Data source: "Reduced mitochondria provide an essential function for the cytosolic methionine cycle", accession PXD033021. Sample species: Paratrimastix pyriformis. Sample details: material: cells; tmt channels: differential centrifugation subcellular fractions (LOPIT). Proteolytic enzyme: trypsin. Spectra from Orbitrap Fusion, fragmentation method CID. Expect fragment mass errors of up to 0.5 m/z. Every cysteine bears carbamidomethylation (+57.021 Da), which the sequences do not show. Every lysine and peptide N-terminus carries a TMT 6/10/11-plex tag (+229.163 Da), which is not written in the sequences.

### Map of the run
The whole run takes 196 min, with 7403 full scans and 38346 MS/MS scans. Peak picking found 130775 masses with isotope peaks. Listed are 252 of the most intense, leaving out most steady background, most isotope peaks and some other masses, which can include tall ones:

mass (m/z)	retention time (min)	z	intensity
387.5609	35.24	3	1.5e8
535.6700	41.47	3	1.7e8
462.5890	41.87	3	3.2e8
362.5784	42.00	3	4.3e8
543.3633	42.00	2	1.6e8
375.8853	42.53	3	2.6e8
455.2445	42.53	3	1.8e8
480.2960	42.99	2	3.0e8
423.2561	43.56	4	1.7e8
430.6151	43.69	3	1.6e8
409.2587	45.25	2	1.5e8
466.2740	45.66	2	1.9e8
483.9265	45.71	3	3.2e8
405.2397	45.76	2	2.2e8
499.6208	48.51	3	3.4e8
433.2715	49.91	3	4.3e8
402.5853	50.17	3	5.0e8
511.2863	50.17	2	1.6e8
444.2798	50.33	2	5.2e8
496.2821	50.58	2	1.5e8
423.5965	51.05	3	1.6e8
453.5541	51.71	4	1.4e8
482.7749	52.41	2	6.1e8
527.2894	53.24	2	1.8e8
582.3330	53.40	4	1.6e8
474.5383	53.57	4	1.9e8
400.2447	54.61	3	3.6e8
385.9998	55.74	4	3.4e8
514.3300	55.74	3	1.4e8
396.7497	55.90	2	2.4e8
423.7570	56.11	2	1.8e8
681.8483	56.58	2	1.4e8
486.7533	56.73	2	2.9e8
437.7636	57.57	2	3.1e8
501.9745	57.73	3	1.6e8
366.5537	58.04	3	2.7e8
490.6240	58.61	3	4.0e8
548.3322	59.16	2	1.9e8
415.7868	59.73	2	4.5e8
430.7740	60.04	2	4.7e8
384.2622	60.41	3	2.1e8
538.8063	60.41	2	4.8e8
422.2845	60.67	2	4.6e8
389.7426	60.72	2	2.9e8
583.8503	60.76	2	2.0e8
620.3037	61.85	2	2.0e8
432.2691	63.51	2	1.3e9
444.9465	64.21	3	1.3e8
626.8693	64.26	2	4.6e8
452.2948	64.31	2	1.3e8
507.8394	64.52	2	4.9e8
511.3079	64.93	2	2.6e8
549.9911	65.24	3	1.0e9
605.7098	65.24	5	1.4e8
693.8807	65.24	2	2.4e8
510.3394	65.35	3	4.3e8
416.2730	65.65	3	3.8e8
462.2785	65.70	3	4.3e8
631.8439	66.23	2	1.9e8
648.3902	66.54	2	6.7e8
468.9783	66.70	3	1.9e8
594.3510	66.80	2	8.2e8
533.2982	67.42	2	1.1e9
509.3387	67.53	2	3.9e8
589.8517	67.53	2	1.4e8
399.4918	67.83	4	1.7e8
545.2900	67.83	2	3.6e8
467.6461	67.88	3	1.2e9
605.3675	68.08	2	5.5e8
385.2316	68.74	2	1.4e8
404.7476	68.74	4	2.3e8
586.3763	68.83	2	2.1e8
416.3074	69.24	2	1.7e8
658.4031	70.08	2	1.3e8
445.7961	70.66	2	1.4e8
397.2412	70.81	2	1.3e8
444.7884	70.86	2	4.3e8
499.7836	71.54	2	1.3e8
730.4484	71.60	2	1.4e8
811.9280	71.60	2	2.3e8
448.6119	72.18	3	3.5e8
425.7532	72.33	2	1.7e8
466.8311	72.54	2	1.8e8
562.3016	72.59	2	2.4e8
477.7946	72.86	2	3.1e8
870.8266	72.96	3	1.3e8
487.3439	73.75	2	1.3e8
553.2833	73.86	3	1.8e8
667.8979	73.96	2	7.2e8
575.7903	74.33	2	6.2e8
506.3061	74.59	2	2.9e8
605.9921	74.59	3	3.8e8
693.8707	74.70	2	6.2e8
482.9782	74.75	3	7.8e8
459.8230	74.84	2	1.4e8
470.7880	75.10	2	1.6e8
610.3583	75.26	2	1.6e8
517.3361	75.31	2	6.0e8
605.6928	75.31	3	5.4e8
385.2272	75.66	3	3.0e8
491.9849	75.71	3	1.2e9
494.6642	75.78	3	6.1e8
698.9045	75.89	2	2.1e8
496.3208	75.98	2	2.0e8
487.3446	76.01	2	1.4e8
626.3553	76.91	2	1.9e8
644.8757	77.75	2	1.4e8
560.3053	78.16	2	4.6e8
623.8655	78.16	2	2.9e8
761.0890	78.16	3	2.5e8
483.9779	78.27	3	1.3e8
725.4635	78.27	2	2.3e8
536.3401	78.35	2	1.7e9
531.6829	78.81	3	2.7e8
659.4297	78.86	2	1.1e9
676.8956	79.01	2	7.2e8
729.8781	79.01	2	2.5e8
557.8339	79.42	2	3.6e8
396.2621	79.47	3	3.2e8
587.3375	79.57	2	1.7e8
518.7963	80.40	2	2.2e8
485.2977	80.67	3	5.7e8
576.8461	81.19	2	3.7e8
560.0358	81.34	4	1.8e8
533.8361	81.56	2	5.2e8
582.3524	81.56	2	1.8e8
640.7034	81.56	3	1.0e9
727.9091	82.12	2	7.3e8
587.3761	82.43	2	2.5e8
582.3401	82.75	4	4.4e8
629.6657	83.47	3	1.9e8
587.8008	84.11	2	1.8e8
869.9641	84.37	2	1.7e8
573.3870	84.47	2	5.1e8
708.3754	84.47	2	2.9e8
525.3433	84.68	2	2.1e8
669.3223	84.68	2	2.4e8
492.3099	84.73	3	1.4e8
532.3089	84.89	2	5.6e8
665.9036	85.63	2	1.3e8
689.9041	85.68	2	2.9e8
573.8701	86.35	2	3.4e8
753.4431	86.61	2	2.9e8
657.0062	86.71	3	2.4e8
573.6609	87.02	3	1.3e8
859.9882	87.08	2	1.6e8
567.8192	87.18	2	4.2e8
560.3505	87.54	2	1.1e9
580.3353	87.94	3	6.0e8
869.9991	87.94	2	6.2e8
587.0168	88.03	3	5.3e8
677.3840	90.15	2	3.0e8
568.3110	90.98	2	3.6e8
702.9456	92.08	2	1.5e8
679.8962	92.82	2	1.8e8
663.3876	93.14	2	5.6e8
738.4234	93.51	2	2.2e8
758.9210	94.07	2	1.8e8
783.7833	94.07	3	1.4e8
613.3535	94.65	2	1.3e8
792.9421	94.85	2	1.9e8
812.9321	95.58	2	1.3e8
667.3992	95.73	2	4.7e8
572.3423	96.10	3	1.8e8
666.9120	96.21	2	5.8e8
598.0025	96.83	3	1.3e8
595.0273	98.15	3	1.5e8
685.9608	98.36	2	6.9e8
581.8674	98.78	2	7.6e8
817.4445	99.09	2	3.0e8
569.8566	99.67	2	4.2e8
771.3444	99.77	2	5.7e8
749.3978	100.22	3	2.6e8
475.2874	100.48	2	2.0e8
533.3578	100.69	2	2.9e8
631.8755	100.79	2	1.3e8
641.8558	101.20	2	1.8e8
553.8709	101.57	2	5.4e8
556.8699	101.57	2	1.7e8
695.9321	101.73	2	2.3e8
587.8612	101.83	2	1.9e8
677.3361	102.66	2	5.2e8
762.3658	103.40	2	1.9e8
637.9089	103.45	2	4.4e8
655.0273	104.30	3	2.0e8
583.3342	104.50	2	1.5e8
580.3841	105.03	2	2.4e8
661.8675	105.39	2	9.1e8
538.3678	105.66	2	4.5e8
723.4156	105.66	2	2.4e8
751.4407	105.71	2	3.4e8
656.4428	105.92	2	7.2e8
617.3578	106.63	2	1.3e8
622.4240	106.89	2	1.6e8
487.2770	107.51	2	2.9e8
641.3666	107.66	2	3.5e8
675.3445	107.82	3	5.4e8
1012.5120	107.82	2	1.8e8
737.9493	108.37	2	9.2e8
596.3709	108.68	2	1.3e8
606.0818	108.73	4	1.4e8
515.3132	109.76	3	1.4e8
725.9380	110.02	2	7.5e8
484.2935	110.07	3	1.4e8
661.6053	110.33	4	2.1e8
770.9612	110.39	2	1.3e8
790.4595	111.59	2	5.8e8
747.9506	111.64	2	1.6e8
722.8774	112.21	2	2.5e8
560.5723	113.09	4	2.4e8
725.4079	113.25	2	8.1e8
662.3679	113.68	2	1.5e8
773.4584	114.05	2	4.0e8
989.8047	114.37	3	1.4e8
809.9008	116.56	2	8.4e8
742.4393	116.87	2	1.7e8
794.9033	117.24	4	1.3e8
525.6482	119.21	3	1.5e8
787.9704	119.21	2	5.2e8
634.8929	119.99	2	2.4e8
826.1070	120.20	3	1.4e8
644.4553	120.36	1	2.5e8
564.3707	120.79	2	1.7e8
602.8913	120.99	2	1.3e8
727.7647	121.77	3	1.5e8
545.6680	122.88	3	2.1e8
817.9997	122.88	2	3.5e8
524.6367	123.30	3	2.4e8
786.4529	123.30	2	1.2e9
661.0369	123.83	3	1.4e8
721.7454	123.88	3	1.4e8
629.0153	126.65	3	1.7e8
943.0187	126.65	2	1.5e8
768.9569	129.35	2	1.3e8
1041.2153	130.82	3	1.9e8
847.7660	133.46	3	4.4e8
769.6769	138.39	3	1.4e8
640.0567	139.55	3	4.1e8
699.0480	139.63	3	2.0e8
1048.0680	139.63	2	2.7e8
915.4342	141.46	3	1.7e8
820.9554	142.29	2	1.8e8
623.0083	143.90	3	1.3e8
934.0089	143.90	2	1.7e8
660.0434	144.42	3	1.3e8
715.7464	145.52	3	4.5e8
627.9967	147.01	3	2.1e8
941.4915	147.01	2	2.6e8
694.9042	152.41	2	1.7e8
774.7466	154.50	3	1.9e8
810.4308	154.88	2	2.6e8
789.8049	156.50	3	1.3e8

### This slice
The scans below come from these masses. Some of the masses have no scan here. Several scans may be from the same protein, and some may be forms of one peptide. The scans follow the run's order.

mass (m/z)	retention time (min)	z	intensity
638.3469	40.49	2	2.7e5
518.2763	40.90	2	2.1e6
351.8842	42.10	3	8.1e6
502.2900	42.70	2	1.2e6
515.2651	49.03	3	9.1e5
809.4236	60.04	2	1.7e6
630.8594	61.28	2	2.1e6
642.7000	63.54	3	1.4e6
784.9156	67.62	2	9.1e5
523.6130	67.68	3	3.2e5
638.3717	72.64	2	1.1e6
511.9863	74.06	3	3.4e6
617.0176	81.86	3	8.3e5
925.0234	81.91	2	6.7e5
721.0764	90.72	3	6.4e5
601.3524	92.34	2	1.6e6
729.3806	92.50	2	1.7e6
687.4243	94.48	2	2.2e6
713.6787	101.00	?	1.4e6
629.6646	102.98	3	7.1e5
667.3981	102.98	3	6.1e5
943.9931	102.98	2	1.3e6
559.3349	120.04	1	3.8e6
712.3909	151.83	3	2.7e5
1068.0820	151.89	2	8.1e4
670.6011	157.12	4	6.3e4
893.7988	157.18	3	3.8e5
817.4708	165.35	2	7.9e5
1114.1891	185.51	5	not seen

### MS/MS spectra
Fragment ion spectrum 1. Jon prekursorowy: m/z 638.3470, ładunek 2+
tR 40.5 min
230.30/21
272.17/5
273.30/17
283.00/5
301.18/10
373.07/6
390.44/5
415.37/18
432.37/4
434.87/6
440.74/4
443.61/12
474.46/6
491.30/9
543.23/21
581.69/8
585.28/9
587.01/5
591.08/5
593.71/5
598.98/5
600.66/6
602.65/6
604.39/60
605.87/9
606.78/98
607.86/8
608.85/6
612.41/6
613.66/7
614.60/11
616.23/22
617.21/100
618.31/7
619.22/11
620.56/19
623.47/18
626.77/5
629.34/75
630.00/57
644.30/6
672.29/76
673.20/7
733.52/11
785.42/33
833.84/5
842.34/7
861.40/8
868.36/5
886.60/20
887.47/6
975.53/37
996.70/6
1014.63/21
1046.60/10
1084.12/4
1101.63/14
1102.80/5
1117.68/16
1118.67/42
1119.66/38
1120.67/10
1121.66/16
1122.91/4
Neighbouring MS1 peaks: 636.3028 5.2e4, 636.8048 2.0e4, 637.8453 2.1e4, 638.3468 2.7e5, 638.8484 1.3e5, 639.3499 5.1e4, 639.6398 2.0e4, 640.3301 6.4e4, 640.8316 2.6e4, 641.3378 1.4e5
Call: ANQELTQSR, probability 99%
Fragment annotation:
b4 672.29
prec-18^2 629.34
y5 604.39
y8 975.53
b5 785.42
b7 1014.63
b3 543.23
b6 886.60
b2 415.37
a1 273.30
b8 1101.63
y6 733.52
b1 301.18
y4 491.30
y7 861.40
b4 M+1 673.20
b7-18 996.70
b6 M+1 887.47
b8 M+1 1102.80
y3 390.44

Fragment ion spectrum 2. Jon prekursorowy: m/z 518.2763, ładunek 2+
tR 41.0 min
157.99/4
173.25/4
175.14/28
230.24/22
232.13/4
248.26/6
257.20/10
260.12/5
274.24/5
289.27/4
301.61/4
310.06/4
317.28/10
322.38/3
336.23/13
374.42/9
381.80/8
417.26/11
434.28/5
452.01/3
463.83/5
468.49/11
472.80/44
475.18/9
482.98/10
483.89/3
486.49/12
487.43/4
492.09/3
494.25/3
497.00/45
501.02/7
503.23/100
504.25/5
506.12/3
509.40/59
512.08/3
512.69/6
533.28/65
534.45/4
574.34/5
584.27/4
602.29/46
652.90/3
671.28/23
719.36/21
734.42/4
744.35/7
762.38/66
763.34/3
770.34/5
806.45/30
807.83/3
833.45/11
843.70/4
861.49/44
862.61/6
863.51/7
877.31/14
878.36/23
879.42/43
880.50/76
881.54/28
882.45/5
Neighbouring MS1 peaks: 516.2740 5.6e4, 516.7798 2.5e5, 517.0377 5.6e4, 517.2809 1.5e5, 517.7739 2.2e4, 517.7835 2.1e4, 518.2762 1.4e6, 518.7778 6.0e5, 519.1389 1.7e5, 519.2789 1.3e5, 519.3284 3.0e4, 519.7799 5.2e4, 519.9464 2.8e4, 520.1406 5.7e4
Call: SGEVCVR, probability 99%
Fragment annotation:
b3 503.23
b5 762.38
y4 533.28
prec-18^2 509.40
b4 602.29
b6 861.49
y1 175.14
y6 719.36
a6 833.45
y3-17 417.26
b1 317.28
y2-17 257.20
a3 475.18
b2 374.42
b5-18 744.35
b6 M+1 862.61
y2 274.24
b3 M+1 504.25
a4 574.34
y3 434.28
a1 289.27
a5 734.42
b4-18 584.27
y4 M+1 534.45
b5 M+1 763.34

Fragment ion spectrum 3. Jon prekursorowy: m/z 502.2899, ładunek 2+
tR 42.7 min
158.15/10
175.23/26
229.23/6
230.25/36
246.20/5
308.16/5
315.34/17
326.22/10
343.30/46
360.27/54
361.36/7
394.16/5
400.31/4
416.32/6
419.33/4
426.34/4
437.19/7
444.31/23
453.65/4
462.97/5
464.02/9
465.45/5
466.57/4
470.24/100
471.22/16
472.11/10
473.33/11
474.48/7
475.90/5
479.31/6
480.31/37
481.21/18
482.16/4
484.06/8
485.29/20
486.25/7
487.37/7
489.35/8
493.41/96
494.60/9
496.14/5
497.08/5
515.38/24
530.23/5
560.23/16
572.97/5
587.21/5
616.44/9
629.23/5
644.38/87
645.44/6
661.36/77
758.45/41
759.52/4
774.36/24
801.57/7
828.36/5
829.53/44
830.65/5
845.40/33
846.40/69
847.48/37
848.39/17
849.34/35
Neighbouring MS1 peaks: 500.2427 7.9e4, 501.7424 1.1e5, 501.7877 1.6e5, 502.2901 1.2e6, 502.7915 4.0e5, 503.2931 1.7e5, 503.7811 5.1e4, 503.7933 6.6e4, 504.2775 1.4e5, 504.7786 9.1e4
Call: LTAENAR, probability 95%
Fragment annotation:
prec-18^2 493.41
b4 644.38
y6 661.36
y3 360.27
b1 343.30
b6 829.53
b5 758.45
y1 175.23
b3 515.38
b2 444.31
a1 315.34
y5 560.23
y1-17 158.15
a4 616.44
y4 489.35
y3 M+1 361.36
y2-17 229.23
b4 M+1 645.44
a2 416.32
y2 246.20
b6 M+1 830.65
b2-18 426.34
b5 M+1 759.52

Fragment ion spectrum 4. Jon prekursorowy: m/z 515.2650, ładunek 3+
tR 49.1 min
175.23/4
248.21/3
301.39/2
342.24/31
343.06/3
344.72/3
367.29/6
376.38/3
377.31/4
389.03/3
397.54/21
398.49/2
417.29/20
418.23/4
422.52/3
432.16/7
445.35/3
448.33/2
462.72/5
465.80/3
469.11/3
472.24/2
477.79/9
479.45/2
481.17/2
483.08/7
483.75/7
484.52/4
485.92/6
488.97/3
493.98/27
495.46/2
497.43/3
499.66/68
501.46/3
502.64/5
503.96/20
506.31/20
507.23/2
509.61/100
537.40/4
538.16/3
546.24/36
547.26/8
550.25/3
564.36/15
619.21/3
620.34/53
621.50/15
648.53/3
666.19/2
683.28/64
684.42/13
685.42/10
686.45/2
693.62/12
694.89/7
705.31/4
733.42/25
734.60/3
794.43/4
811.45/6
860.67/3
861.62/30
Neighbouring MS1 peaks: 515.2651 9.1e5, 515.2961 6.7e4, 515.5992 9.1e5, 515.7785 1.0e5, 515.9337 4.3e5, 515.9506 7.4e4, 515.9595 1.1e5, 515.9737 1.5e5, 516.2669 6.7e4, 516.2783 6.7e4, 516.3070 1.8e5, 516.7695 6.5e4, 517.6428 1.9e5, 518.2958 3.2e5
Call: FENLQHENQR, probability 99%
Fragment annotation:
prec-18^3 509.61
b6^2 499.66
y5 683.28
b3 620.34
y4 546.24
y5^2 342.24
b5 861.62
b4 733.42
b2 506.31
y3 417.29
b7^2 564.36
y5 M+1 684.42
y4 M+1 547.26
y6 811.45
y7^2 462.72
y3 M+1 418.23
y1 175.23
b1 377.31
b4 M+1 734.60
b2 M+1 507.23

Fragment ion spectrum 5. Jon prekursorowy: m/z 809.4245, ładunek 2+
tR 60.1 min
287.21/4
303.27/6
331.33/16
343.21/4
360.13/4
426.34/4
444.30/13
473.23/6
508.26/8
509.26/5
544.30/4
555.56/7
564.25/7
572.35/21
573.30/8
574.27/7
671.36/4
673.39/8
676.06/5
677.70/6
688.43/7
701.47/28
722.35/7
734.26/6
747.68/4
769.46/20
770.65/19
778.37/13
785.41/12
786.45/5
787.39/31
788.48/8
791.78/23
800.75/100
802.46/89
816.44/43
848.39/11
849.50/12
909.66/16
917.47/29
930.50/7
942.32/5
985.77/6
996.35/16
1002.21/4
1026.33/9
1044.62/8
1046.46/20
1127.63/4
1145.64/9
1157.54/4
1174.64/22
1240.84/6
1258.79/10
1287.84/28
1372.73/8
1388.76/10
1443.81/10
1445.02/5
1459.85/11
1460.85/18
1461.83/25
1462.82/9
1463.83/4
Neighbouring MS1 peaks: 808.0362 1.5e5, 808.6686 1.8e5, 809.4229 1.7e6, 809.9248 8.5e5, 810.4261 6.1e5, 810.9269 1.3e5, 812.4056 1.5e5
Call: TLQEDNNTLNAR, probability 99%
Fragment annotation:
prec-18^2 800.75
y7 802.46
b5 816.44
y8 917.47
y11 1287.84
b4 701.47
y10 1174.64
b3 572.35
y9 1046.46
b1 331.33
b2 444.30
y7-17 785.41
b9 1258.79
b11 1443.81
b8 1145.64
b3 M+1 573.30
b7 1044.62
a4 673.39
b10 1372.73
y6 688.43
b6 930.50
b3-17 555.56
b9-18 1240.84
y4 473.23
a1 303.27
y7-17 M+1 786.45
y10-17 1157.54
y3-17 343.21
b2-18 426.34
b8-18 1127.63
y3 360.13
y6-17 671.36
a3 544.30

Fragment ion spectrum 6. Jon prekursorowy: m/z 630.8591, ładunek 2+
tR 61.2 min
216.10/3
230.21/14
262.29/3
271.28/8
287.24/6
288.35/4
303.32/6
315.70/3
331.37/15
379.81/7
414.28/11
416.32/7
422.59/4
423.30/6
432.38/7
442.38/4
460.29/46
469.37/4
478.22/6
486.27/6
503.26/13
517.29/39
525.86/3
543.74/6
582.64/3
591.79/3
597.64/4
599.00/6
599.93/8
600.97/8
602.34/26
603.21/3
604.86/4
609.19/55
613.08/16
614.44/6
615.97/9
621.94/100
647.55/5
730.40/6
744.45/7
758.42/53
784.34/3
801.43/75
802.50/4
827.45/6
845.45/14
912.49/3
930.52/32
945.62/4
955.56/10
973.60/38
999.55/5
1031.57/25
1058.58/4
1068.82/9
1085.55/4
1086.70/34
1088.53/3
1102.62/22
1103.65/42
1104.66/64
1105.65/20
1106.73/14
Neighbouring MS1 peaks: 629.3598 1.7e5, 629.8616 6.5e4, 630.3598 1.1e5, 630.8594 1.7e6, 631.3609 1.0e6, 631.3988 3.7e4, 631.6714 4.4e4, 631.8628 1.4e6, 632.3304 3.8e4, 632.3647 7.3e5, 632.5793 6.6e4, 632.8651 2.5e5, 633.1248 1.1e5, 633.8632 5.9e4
Call: TEGLQSQLR, probability 99%
Fragment annotation:
prec-18^2 621.94
y7 801.43
b5 758.42
b2 460.29
b3 517.29
b7 973.60
b8 1086.70
y8 930.52
a4 602.34
b1 331.37
b6 845.45
y4 503.26
b7-18 955.56
y2-17 271.28
a2 432.38
y6 744.45
y3 416.32
a5 730.40
b6-18 827.45
y4-17 486.27
a1 303.32
a8 1058.58
b2-18 442.38
y7 M+1 802.50
y8-18 912.49

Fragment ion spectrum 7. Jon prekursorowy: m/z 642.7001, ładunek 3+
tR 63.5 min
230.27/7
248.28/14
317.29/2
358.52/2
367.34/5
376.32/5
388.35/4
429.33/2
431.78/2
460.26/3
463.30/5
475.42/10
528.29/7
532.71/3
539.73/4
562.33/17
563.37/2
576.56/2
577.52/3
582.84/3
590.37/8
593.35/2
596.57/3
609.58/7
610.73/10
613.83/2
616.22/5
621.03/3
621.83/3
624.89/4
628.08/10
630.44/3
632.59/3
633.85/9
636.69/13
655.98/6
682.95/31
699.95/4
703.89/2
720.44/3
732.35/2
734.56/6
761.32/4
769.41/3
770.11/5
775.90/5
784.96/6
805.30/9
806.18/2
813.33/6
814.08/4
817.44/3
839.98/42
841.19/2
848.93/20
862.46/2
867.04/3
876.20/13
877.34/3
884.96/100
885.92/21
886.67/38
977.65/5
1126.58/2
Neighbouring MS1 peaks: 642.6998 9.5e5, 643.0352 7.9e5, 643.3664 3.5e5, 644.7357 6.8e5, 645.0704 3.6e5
Call: SAVEMTESEKK, probability 99%
Fragment annotation:
prec-18^3 636.69
y4^2 475.42
y10^2 805.30
y6^2 590.37
y7^2 655.98
y1 376.32
b10^2 775.90
b7 977.65
y9^2 770.11
b2 388.35
y8^2 720.44
b1 317.29
y3 862.46

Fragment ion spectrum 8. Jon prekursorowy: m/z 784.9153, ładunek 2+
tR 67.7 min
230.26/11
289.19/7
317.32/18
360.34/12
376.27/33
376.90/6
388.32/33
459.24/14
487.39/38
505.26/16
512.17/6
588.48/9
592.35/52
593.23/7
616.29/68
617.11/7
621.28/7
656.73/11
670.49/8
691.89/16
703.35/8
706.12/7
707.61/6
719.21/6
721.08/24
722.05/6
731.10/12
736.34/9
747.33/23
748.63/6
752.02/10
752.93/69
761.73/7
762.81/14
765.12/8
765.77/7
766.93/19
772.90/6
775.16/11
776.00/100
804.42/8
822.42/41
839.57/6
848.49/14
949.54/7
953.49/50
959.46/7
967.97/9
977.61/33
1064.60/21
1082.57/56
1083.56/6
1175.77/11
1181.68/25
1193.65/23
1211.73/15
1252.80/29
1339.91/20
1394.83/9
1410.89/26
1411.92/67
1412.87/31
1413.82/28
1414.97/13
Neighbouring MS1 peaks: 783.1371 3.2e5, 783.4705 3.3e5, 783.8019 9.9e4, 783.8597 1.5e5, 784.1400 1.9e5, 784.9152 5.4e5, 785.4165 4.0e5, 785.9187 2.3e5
Compared with scan 7, the neutral mass is about 357.26 Da lighter. The peaks in common include scan 7's b1, b2, b7 and y1. Moved by the same mass: scan 7's y3 to 505.26 (y2 here).
Call: SAVEMTESEK, probability 99%
Fragment annotation:
prec-18^2 776.00
b4 616.29
y7 1082.57
y3 592.35
y6 953.49
y5 822.42
b3 487.39
y1 376.27
b2 388.32
b7 977.61
y9 1252.80
y8 1181.68
b9 1193.65
b5 747.33
b8 1064.60
b1 317.32
y2 505.26
a3 459.24
b6 848.49
a2 360.34
a4 588.48
y4-18 703.35
y5-18 804.42
a7 949.54
y3 M+1 593.23
a1 289.19
b7-18 959.46
b4 M+1 617.11
y7 M+1 1083.56

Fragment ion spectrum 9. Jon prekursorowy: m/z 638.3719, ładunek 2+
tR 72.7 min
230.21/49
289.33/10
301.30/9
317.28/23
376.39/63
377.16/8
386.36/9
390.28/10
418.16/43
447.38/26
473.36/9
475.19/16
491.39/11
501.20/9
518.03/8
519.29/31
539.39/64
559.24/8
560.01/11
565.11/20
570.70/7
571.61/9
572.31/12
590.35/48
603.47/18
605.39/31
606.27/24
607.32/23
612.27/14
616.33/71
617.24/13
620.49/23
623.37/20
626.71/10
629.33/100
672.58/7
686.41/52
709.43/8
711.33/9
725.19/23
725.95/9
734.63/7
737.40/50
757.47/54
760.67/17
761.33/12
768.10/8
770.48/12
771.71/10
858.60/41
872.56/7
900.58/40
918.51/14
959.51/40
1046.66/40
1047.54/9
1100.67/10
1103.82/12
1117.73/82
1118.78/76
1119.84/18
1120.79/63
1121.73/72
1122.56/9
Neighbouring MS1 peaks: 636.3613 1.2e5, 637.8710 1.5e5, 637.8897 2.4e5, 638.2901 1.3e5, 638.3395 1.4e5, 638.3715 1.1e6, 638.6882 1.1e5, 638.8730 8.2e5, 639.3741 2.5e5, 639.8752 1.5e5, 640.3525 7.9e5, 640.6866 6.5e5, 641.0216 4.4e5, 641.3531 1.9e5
Call: STTAFYK, probability 99%
Fragment annotation:
prec-18^2 629.33
y2 539.39
y1 376.39
y4 757.47
y3 686.41
b5 737.40
b4 590.35
b2 418.16
y5 858.60
b6 900.58
y6 959.51
b3 519.29
b1 317.28
b4-18 572.31
a3 491.39
a2 390.28
a1 289.33
a5 709.43
a6 872.56

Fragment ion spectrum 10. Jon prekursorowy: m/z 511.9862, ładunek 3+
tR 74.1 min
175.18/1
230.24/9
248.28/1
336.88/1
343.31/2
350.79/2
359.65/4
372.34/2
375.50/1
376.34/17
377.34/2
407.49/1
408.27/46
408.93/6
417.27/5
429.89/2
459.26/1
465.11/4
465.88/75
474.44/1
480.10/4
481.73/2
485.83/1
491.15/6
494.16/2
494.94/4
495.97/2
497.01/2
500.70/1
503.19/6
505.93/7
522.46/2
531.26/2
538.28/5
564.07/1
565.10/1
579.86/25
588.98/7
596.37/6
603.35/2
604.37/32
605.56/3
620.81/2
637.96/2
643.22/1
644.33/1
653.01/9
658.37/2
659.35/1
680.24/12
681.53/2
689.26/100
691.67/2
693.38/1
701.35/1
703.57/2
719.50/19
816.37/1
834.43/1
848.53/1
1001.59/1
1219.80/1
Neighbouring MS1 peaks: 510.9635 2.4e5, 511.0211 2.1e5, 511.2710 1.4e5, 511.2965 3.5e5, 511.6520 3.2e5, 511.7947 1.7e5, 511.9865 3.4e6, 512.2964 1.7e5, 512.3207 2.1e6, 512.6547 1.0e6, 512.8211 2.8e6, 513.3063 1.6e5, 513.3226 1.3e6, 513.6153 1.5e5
Call: LKDDLDK, probability 99%
Fragment annotation:
b4^2 465.88
b3^2 408.27
y3 604.37
b6^2 579.86
y4 719.50
y1 376.34
y6^2 596.37
y2 491.15
y3 M+1 605.56
b2^2 350.79
y1 M+1 377.34
b5^2 522.46

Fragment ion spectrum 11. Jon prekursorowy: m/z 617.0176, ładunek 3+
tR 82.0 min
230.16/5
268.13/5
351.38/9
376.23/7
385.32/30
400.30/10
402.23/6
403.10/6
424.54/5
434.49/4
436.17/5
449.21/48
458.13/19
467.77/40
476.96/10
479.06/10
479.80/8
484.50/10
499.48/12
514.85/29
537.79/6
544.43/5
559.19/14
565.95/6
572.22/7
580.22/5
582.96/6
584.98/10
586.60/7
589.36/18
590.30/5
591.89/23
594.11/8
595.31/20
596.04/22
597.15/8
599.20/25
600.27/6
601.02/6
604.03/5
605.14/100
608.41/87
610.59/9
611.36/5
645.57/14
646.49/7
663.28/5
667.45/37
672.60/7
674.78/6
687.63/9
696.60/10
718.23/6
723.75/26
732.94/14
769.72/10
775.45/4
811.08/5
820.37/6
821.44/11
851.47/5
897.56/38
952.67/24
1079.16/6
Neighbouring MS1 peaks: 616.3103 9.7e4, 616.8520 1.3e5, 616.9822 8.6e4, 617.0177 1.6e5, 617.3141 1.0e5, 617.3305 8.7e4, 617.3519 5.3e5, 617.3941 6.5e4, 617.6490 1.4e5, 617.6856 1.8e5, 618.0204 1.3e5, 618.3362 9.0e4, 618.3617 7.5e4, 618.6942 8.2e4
Call: TPAPAPSTPGASTVPLR, probability 99%
Fragment annotation:
y9^2 449.21
b8-18^2 467.77
y9 897.56
b5 667.45
y3 385.32
b8 952.67
y12^2 591.89
b11^2 589.36
b14^2 732.94
b3 499.48
y4 484.50
b8^2 476.96
a2 400.30
y6 672.60
b7 851.47

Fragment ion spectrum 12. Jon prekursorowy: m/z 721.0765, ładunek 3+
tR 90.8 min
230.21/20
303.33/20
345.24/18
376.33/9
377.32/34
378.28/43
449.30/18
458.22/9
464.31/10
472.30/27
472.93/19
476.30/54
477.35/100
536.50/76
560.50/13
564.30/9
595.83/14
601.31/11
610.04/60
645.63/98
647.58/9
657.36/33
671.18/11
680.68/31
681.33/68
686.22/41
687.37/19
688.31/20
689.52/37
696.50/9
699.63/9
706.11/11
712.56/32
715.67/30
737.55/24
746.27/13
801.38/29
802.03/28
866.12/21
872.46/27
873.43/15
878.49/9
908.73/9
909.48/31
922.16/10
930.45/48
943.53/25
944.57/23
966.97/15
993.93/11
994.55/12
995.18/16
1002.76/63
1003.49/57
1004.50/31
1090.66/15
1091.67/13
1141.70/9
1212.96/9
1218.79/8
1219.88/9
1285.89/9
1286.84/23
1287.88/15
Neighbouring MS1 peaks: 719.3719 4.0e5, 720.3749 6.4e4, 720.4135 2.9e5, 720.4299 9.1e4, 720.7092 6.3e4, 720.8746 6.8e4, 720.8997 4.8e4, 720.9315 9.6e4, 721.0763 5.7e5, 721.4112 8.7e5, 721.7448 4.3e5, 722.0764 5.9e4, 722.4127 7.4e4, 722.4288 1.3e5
Call: DKLQQFAALQQEQR, probability 99%
Fragment annotation:
b7^2 645.63
b5^2 536.50
b8^2 681.33
y10^2 or b6^2 610.04
b12^2 930.45
y13^2 909.48
y6 801.38
y8^2 or b4^2 472.30
y7 872.46
y8 or b4 943.53
b9^2 737.55
y2 303.33
y5 688.31
b1 345.24
y7 M+1 873.43
y9 1090.66
y9 M+1 1091.67
y4 560.50
b13^2 994.55
b6 or y10 1218.79

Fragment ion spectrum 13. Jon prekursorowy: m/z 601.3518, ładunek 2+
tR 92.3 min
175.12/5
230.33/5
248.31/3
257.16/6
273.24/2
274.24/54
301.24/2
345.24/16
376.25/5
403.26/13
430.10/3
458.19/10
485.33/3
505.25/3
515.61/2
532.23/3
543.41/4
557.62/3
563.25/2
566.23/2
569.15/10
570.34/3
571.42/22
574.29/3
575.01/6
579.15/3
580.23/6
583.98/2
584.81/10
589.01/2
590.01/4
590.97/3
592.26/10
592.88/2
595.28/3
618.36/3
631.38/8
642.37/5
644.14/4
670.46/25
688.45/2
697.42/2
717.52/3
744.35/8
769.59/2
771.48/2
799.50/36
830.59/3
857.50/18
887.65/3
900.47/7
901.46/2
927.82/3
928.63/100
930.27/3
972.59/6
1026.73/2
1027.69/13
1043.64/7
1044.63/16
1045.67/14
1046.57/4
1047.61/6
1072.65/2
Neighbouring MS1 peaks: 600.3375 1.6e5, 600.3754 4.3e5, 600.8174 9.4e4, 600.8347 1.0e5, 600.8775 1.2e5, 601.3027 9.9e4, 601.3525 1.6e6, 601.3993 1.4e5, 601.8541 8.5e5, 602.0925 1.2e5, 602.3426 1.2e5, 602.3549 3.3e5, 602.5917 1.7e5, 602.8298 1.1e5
Call: DLLVEEVR, probability 99%
Fragment annotation:
b6 928.63
y2 274.24
b5 799.50
b4 670.46
b3 571.42
y7 857.50
b1 345.24
y3 403.26
b7 1027.69
b2 458.19
prec-18^2 592.26
y6 744.35
y5 631.38
y2-17 257.16
y1 175.12
a3 543.41
y4 532.23
a5 771.48

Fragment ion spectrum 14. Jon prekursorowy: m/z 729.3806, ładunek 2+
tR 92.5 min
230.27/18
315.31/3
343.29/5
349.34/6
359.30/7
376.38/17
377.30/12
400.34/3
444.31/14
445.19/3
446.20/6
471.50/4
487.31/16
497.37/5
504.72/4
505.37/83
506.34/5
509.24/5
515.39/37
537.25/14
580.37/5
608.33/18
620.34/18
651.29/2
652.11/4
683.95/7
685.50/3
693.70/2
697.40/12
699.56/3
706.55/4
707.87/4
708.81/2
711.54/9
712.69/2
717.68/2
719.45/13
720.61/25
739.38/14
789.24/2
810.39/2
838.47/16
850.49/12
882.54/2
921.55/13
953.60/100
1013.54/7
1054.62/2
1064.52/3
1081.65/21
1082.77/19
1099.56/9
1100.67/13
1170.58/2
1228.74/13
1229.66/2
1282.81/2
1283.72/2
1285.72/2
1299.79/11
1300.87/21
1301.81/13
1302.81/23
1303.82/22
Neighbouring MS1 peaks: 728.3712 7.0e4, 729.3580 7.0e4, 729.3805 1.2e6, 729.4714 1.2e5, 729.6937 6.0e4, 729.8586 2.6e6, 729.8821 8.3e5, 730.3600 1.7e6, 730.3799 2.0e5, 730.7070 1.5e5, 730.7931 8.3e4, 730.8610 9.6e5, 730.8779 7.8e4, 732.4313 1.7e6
Call: FCAMVDEK, probability 99%
Fragment annotation:
b6 953.60
y2 505.37
prec-18^2 720.61
y7 1081.65
b3 608.33
y3 620.34
y1 376.38
b5 838.47
y2-18 487.31
b2 537.25
b4 739.38
y6 921.55
y4 719.45
y5 850.49
b1 377.30
y1-17 359.30
a1 349.34
y2 M+1 506.34
a3 580.37
a2 509.24

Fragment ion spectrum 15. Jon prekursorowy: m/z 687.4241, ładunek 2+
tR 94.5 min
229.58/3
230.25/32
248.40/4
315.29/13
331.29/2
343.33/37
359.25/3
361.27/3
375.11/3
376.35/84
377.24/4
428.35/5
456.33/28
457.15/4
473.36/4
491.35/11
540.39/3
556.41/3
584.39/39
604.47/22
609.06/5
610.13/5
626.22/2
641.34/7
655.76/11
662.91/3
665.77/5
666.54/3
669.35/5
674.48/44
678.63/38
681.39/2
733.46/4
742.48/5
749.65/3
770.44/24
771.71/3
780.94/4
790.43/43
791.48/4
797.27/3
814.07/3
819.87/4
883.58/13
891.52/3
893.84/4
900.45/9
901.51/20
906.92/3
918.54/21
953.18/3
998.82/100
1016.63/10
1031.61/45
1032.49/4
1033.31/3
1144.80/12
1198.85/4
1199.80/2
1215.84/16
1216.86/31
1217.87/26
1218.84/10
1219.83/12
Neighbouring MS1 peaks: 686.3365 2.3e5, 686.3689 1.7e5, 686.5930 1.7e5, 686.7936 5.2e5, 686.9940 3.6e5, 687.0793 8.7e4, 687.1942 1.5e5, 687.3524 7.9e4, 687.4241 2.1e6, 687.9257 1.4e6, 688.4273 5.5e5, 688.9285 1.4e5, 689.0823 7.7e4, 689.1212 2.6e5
Call: LLQGEIDK, probability 99%
Fragment annotation:
y1 376.35
y7 1031.61
y5 790.43
b3 584.39
prec-18^2 678.63
b1 343.33
b2 456.33
b5 770.44
y3 604.47
y6 918.54
y6-17 901.51
b6 883.58
a1 315.29
y2 491.35
y6-18 900.45
b4 641.34
a5 742.48
a2 428.35
y4 733.46
b2 M+1 457.15
y1 M+1 377.24
y7 M+1 1032.49
y5 M+1 791.48
y2-18 473.36
a3 556.41
y1-17 359.25

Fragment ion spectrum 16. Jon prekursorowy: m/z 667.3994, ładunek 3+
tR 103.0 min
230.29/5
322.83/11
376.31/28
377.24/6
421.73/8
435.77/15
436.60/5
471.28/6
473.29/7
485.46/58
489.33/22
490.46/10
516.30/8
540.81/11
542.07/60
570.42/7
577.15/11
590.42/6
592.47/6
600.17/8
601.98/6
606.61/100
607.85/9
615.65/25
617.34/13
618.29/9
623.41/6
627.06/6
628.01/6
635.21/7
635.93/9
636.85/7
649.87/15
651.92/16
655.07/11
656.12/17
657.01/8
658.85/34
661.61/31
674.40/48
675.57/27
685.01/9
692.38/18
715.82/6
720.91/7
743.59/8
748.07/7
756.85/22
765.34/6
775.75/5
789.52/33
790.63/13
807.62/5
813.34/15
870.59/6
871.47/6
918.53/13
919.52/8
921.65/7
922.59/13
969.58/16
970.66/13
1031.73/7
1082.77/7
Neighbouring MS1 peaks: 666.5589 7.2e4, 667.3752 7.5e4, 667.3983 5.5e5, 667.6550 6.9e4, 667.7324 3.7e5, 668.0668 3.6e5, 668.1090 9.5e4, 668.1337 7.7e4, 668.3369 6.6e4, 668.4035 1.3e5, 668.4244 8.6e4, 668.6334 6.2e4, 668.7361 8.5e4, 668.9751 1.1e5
Call: REELLVLEN(deam)GQLK, probability 95%
Fragment annotation:
b8^2 606.61
b7^2 542.07
b6^2 485.46
y4 674.40
y5 789.52
prec-18^3 661.61
y1 376.31
y4 M+1 675.57
b11^2 756.85
y2 489.33
b10^2 692.38
b6 969.58
b12^2 813.34
b5^2 435.77
y5 M+1 790.63
y3 617.34
y6 918.53
b3^2 322.83
b9-18^2 655.07
y7^2 516.30
y11^2 743.59
y6 M+1 919.52
b7 1082.77
b5 870.59
y2-18 471.28
y1 M+1 377.24

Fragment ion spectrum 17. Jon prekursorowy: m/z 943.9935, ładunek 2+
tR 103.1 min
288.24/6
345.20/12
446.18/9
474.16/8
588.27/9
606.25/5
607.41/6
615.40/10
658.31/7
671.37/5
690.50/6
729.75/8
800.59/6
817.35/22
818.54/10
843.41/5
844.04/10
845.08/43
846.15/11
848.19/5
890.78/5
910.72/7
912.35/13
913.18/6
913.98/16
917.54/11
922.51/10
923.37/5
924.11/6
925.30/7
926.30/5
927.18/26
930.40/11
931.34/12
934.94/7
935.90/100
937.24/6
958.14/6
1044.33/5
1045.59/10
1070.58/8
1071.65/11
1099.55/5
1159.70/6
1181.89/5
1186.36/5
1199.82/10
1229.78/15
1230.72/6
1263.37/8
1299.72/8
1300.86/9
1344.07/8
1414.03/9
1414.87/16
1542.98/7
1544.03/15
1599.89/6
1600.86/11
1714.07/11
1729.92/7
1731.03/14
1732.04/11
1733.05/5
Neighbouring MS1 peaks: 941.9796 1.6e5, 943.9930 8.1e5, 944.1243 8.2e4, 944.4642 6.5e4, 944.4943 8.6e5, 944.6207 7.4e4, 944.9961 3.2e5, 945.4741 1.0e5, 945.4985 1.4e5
Call: DENTQLNNALQELR, probability 99%
Fragment annotation:
prec-17^2 935.90
b5 817.35
b9 1229.78
b6-18 912.35
b1 345.20
b6 930.40
b5 M+1 818.54
b3 588.27
a2 446.18
b2 474.16
y11 1299.72
y9 1070.58
y5 658.31
prec-18^2 934.94
b12 1599.89
b6-18 M+1 913.18
y2 288.24
b9 M+1 1230.72
b4-18 671.37
y7 843.41
b7 1044.33

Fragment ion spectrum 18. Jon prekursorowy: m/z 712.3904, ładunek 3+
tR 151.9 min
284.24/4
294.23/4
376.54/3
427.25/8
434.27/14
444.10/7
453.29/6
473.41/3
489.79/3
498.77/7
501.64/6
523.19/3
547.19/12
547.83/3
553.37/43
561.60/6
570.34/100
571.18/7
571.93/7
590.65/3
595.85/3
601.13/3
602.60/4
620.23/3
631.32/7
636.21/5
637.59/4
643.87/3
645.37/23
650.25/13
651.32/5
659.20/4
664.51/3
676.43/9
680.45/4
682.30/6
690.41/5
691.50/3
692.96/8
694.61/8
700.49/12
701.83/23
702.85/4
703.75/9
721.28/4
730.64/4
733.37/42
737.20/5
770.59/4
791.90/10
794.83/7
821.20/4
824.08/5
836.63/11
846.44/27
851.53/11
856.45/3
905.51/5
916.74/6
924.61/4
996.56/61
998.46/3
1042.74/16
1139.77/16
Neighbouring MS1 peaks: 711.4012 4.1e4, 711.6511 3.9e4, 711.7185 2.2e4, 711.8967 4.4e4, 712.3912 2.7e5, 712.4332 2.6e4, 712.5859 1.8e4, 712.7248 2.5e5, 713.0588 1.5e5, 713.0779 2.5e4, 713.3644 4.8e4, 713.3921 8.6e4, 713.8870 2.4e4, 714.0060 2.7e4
Call: LPIPADCPPVLGELMQR, probability 99%
Fragment annotation:
y10^2 570.34
b7 996.56
b3 553.37
y6 733.37
y7 846.44
b10^2 645.37
b11^2 701.83
y9 1042.74
y10 1139.77
y3 434.27
y11^2 or b4 650.25
y4 or b8^2 547.19
b14^2 851.53
b6 836.63
y14^2 791.90
y5 676.43
b11-18^2 692.96
y8^2 473.41

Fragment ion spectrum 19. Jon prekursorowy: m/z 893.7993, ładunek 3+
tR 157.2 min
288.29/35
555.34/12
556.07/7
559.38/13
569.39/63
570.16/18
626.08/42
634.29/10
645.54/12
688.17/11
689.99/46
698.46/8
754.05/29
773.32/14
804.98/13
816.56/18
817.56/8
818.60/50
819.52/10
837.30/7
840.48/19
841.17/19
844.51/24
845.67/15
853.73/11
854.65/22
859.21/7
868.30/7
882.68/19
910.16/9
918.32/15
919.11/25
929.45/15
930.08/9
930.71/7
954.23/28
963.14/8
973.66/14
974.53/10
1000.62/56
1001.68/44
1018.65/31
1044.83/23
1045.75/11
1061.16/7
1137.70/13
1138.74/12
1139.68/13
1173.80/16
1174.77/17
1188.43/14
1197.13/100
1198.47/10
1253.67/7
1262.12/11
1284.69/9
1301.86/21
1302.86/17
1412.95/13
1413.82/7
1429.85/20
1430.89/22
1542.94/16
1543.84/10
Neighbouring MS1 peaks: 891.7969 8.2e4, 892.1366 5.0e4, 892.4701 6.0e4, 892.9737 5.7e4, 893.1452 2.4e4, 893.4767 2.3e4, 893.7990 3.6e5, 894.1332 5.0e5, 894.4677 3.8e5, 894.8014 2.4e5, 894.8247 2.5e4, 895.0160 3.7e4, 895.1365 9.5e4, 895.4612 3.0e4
Call: SLEEQLAHLQQEAEAQLEDLR, probability 99%
Fragment annotation:
b8^2 569.39
b7 1000.62
b12^2 818.60
b10^2 689.99
b7 M+1 1001.68
b9^2 626.08
y2 288.29
b11^2 754.05
b15^2 954.23
y7 844.51
y12 M+1 1430.89
y11 1301.86
y12 1429.85
y14^2 840.48
b5 816.56
y11 M+1 1302.86
y13 1542.94
y7 M+1 845.67
y8 973.66
b3 559.38
b8 1137.70
y5 645.54
y13 M+1 1543.84
y8 M+1 974.53
y11-17 1284.69
b5 M+1 817.56
y18^2 1061.16

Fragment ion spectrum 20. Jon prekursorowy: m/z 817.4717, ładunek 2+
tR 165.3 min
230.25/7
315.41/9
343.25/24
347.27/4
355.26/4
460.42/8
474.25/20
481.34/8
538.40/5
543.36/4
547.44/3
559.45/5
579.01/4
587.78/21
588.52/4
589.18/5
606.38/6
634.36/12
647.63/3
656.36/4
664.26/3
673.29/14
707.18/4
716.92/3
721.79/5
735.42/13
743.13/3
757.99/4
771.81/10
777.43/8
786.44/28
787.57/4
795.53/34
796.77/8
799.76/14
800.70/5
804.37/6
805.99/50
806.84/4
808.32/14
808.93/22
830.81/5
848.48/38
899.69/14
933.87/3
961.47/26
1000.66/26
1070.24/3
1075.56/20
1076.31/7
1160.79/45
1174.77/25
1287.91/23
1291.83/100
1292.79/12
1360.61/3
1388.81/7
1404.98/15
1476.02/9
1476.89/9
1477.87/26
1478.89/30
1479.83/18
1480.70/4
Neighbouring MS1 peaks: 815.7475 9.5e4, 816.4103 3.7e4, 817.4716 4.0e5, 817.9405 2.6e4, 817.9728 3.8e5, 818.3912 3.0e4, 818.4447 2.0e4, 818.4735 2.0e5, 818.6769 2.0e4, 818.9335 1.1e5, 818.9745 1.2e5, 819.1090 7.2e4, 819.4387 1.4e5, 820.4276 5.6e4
Call: IMCTLLNVLTAR, probability 99%
Fragment annotation:
y11 1291.83
y10 1160.79
b5 848.48
y7 786.44
y9 1000.66
b6 961.47
b8 1174.77
b1 343.25
b9 1287.91
b7 1075.56
b2 474.25
y8 899.69
y6 673.29
prec-18^2 808.32
b4 735.42
b3 634.36
y11 M+1 1292.79
a1 315.41
y4 460.42
b10 1388.81
a3 606.38
y5 559.45
y7 M+1 787.57
y3 347.27
y6-17 656.36

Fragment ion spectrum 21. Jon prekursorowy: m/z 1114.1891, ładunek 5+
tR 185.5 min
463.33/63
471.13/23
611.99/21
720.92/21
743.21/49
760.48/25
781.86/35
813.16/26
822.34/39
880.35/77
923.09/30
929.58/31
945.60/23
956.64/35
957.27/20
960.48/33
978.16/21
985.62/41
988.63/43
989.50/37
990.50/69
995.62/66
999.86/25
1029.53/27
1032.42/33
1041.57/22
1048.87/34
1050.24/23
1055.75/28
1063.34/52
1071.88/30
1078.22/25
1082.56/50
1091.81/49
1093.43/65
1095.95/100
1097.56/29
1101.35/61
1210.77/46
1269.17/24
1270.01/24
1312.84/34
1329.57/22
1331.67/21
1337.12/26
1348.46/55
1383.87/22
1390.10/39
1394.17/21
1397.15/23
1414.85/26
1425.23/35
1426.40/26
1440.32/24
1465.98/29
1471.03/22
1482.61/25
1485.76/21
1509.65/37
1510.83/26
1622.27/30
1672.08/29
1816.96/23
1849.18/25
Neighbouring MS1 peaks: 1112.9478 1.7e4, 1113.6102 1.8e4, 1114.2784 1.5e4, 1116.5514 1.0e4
Call: no reliable match

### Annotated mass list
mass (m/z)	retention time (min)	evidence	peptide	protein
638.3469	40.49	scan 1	ANQELTQSR	Uncharacterized protein (A0ABQ8UHS0)
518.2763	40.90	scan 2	SGEVCVR	acetyl-CoA C-acetyltransferase (A0ABQ8U685)
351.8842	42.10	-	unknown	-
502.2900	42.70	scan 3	LTAENAR	Uncharacterized protein (A0ABQ8UHS0)
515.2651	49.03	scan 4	FENLQHENQR	Uncharacterized protein (A0ABQ8UHS0)
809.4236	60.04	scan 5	TLQEDNNTLNAR	Uncharacterized protein (A0ABQ8UHS0)
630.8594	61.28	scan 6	TEGLQSQLR	Uncharacterized protein (A0ABQ8UHS0)
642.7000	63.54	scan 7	SAVEMTESEKK	Uncharacterized protein (A0ABQ8UHS0)
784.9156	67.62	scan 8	SAVEMTESEK	Uncharacterized protein (A0ABQ8UHS0)
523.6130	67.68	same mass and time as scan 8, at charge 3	SAVEMTESEK	Uncharacterized protein (A0ABQ8UHS0)
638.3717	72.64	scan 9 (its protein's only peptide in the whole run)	STTAFYK	Formate transporter (A0ABQ8UFT4) (rests on one peptide)
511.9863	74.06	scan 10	LKDDLDK	Uncharacterized protein (A0ABQ8UHS0)
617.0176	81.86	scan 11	TPAPAPSTPGASTVPLR	protein-tyrosine-phosphatase (A0ABQ8UNW3)
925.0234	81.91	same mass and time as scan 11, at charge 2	TPAPAPSTPGASTVPLR	protein-tyrosine-phosphatase (A0ABQ8UNW3)
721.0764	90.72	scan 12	DKLQQFAALQQEQR	Uncharacterized protein (A0ABQ8UHS0)
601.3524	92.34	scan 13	DLLVEEVR	Uncharacterized protein (A0ABQ8UHS0)
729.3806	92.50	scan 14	FCAMVDEK	protein-tyrosine-phosphatase (A0ABQ8UNW3)
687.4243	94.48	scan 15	LLQGEIDK	Uncharacterized protein (A0ABQ8UHS0)
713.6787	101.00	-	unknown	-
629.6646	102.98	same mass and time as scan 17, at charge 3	DENTQLNNALQELR	Uncharacterized protein (A0ABQ8UHS0)
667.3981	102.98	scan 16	REELLVLEN(deam)GQLK	Uncharacterized protein (A0ABQ8UHS0)
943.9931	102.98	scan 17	DENTQLNNALQELR	Uncharacterized protein (A0ABQ8UHS0)
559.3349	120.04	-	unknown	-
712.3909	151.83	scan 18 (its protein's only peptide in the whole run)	LPIPADCPPVLGELMQR	Protein kinase domain-containing protein (A0ABQ8UAN9) (rests on one peptide)
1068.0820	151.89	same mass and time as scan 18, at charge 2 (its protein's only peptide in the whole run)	LPIPADCPPVLGELMQR	Protein kinase domain-containing protein (A0ABQ8UAN9) (rests on one peptide)
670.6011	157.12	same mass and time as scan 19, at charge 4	SLEEQLAHLQQEAEAQLEDLR	Uncharacterized protein (A0ABQ8UHS0)
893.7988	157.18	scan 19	SLEEQLAHLQQEAEAQLEDLR	Uncharacterized protein (A0ABQ8UHS0)
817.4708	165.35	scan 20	IMCTLLNVLTAR	acetyl-CoA C-acetyltransferase (A0ABQ8U685)
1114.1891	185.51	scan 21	unknown	-

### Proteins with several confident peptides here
- Scans 1, 3, 4, 5, 6, 7, 8, 10, 12, 13, 15, 16, 17 and 19: 14 peptides of Uncharacterized protein (PAPYR_5296, A0ABQ8UHS0). These scans cover residues 80-89, 138-151, 156-166, 555-561, 563-577, 613-626, 955-962, 1609-1617, 1654-1674, 1813-1824, 1836-1844 and 2123-2135 of its 2769 residues.
- Scans 2 and 20: 2 peptides of acetyl-CoA C-acetyltransferase (PAPYR_10367, A0ABQ8U685). These scans cover residues 210-216 and 358-369 of its 393 residues.
- Scans 11 and 14: 2 peptides of protein-tyrosine-phosphatase (PAPYR_5070, A0ABQ8UNW3). These scans cover residues 60-67 and 641-657 of its 862 residues.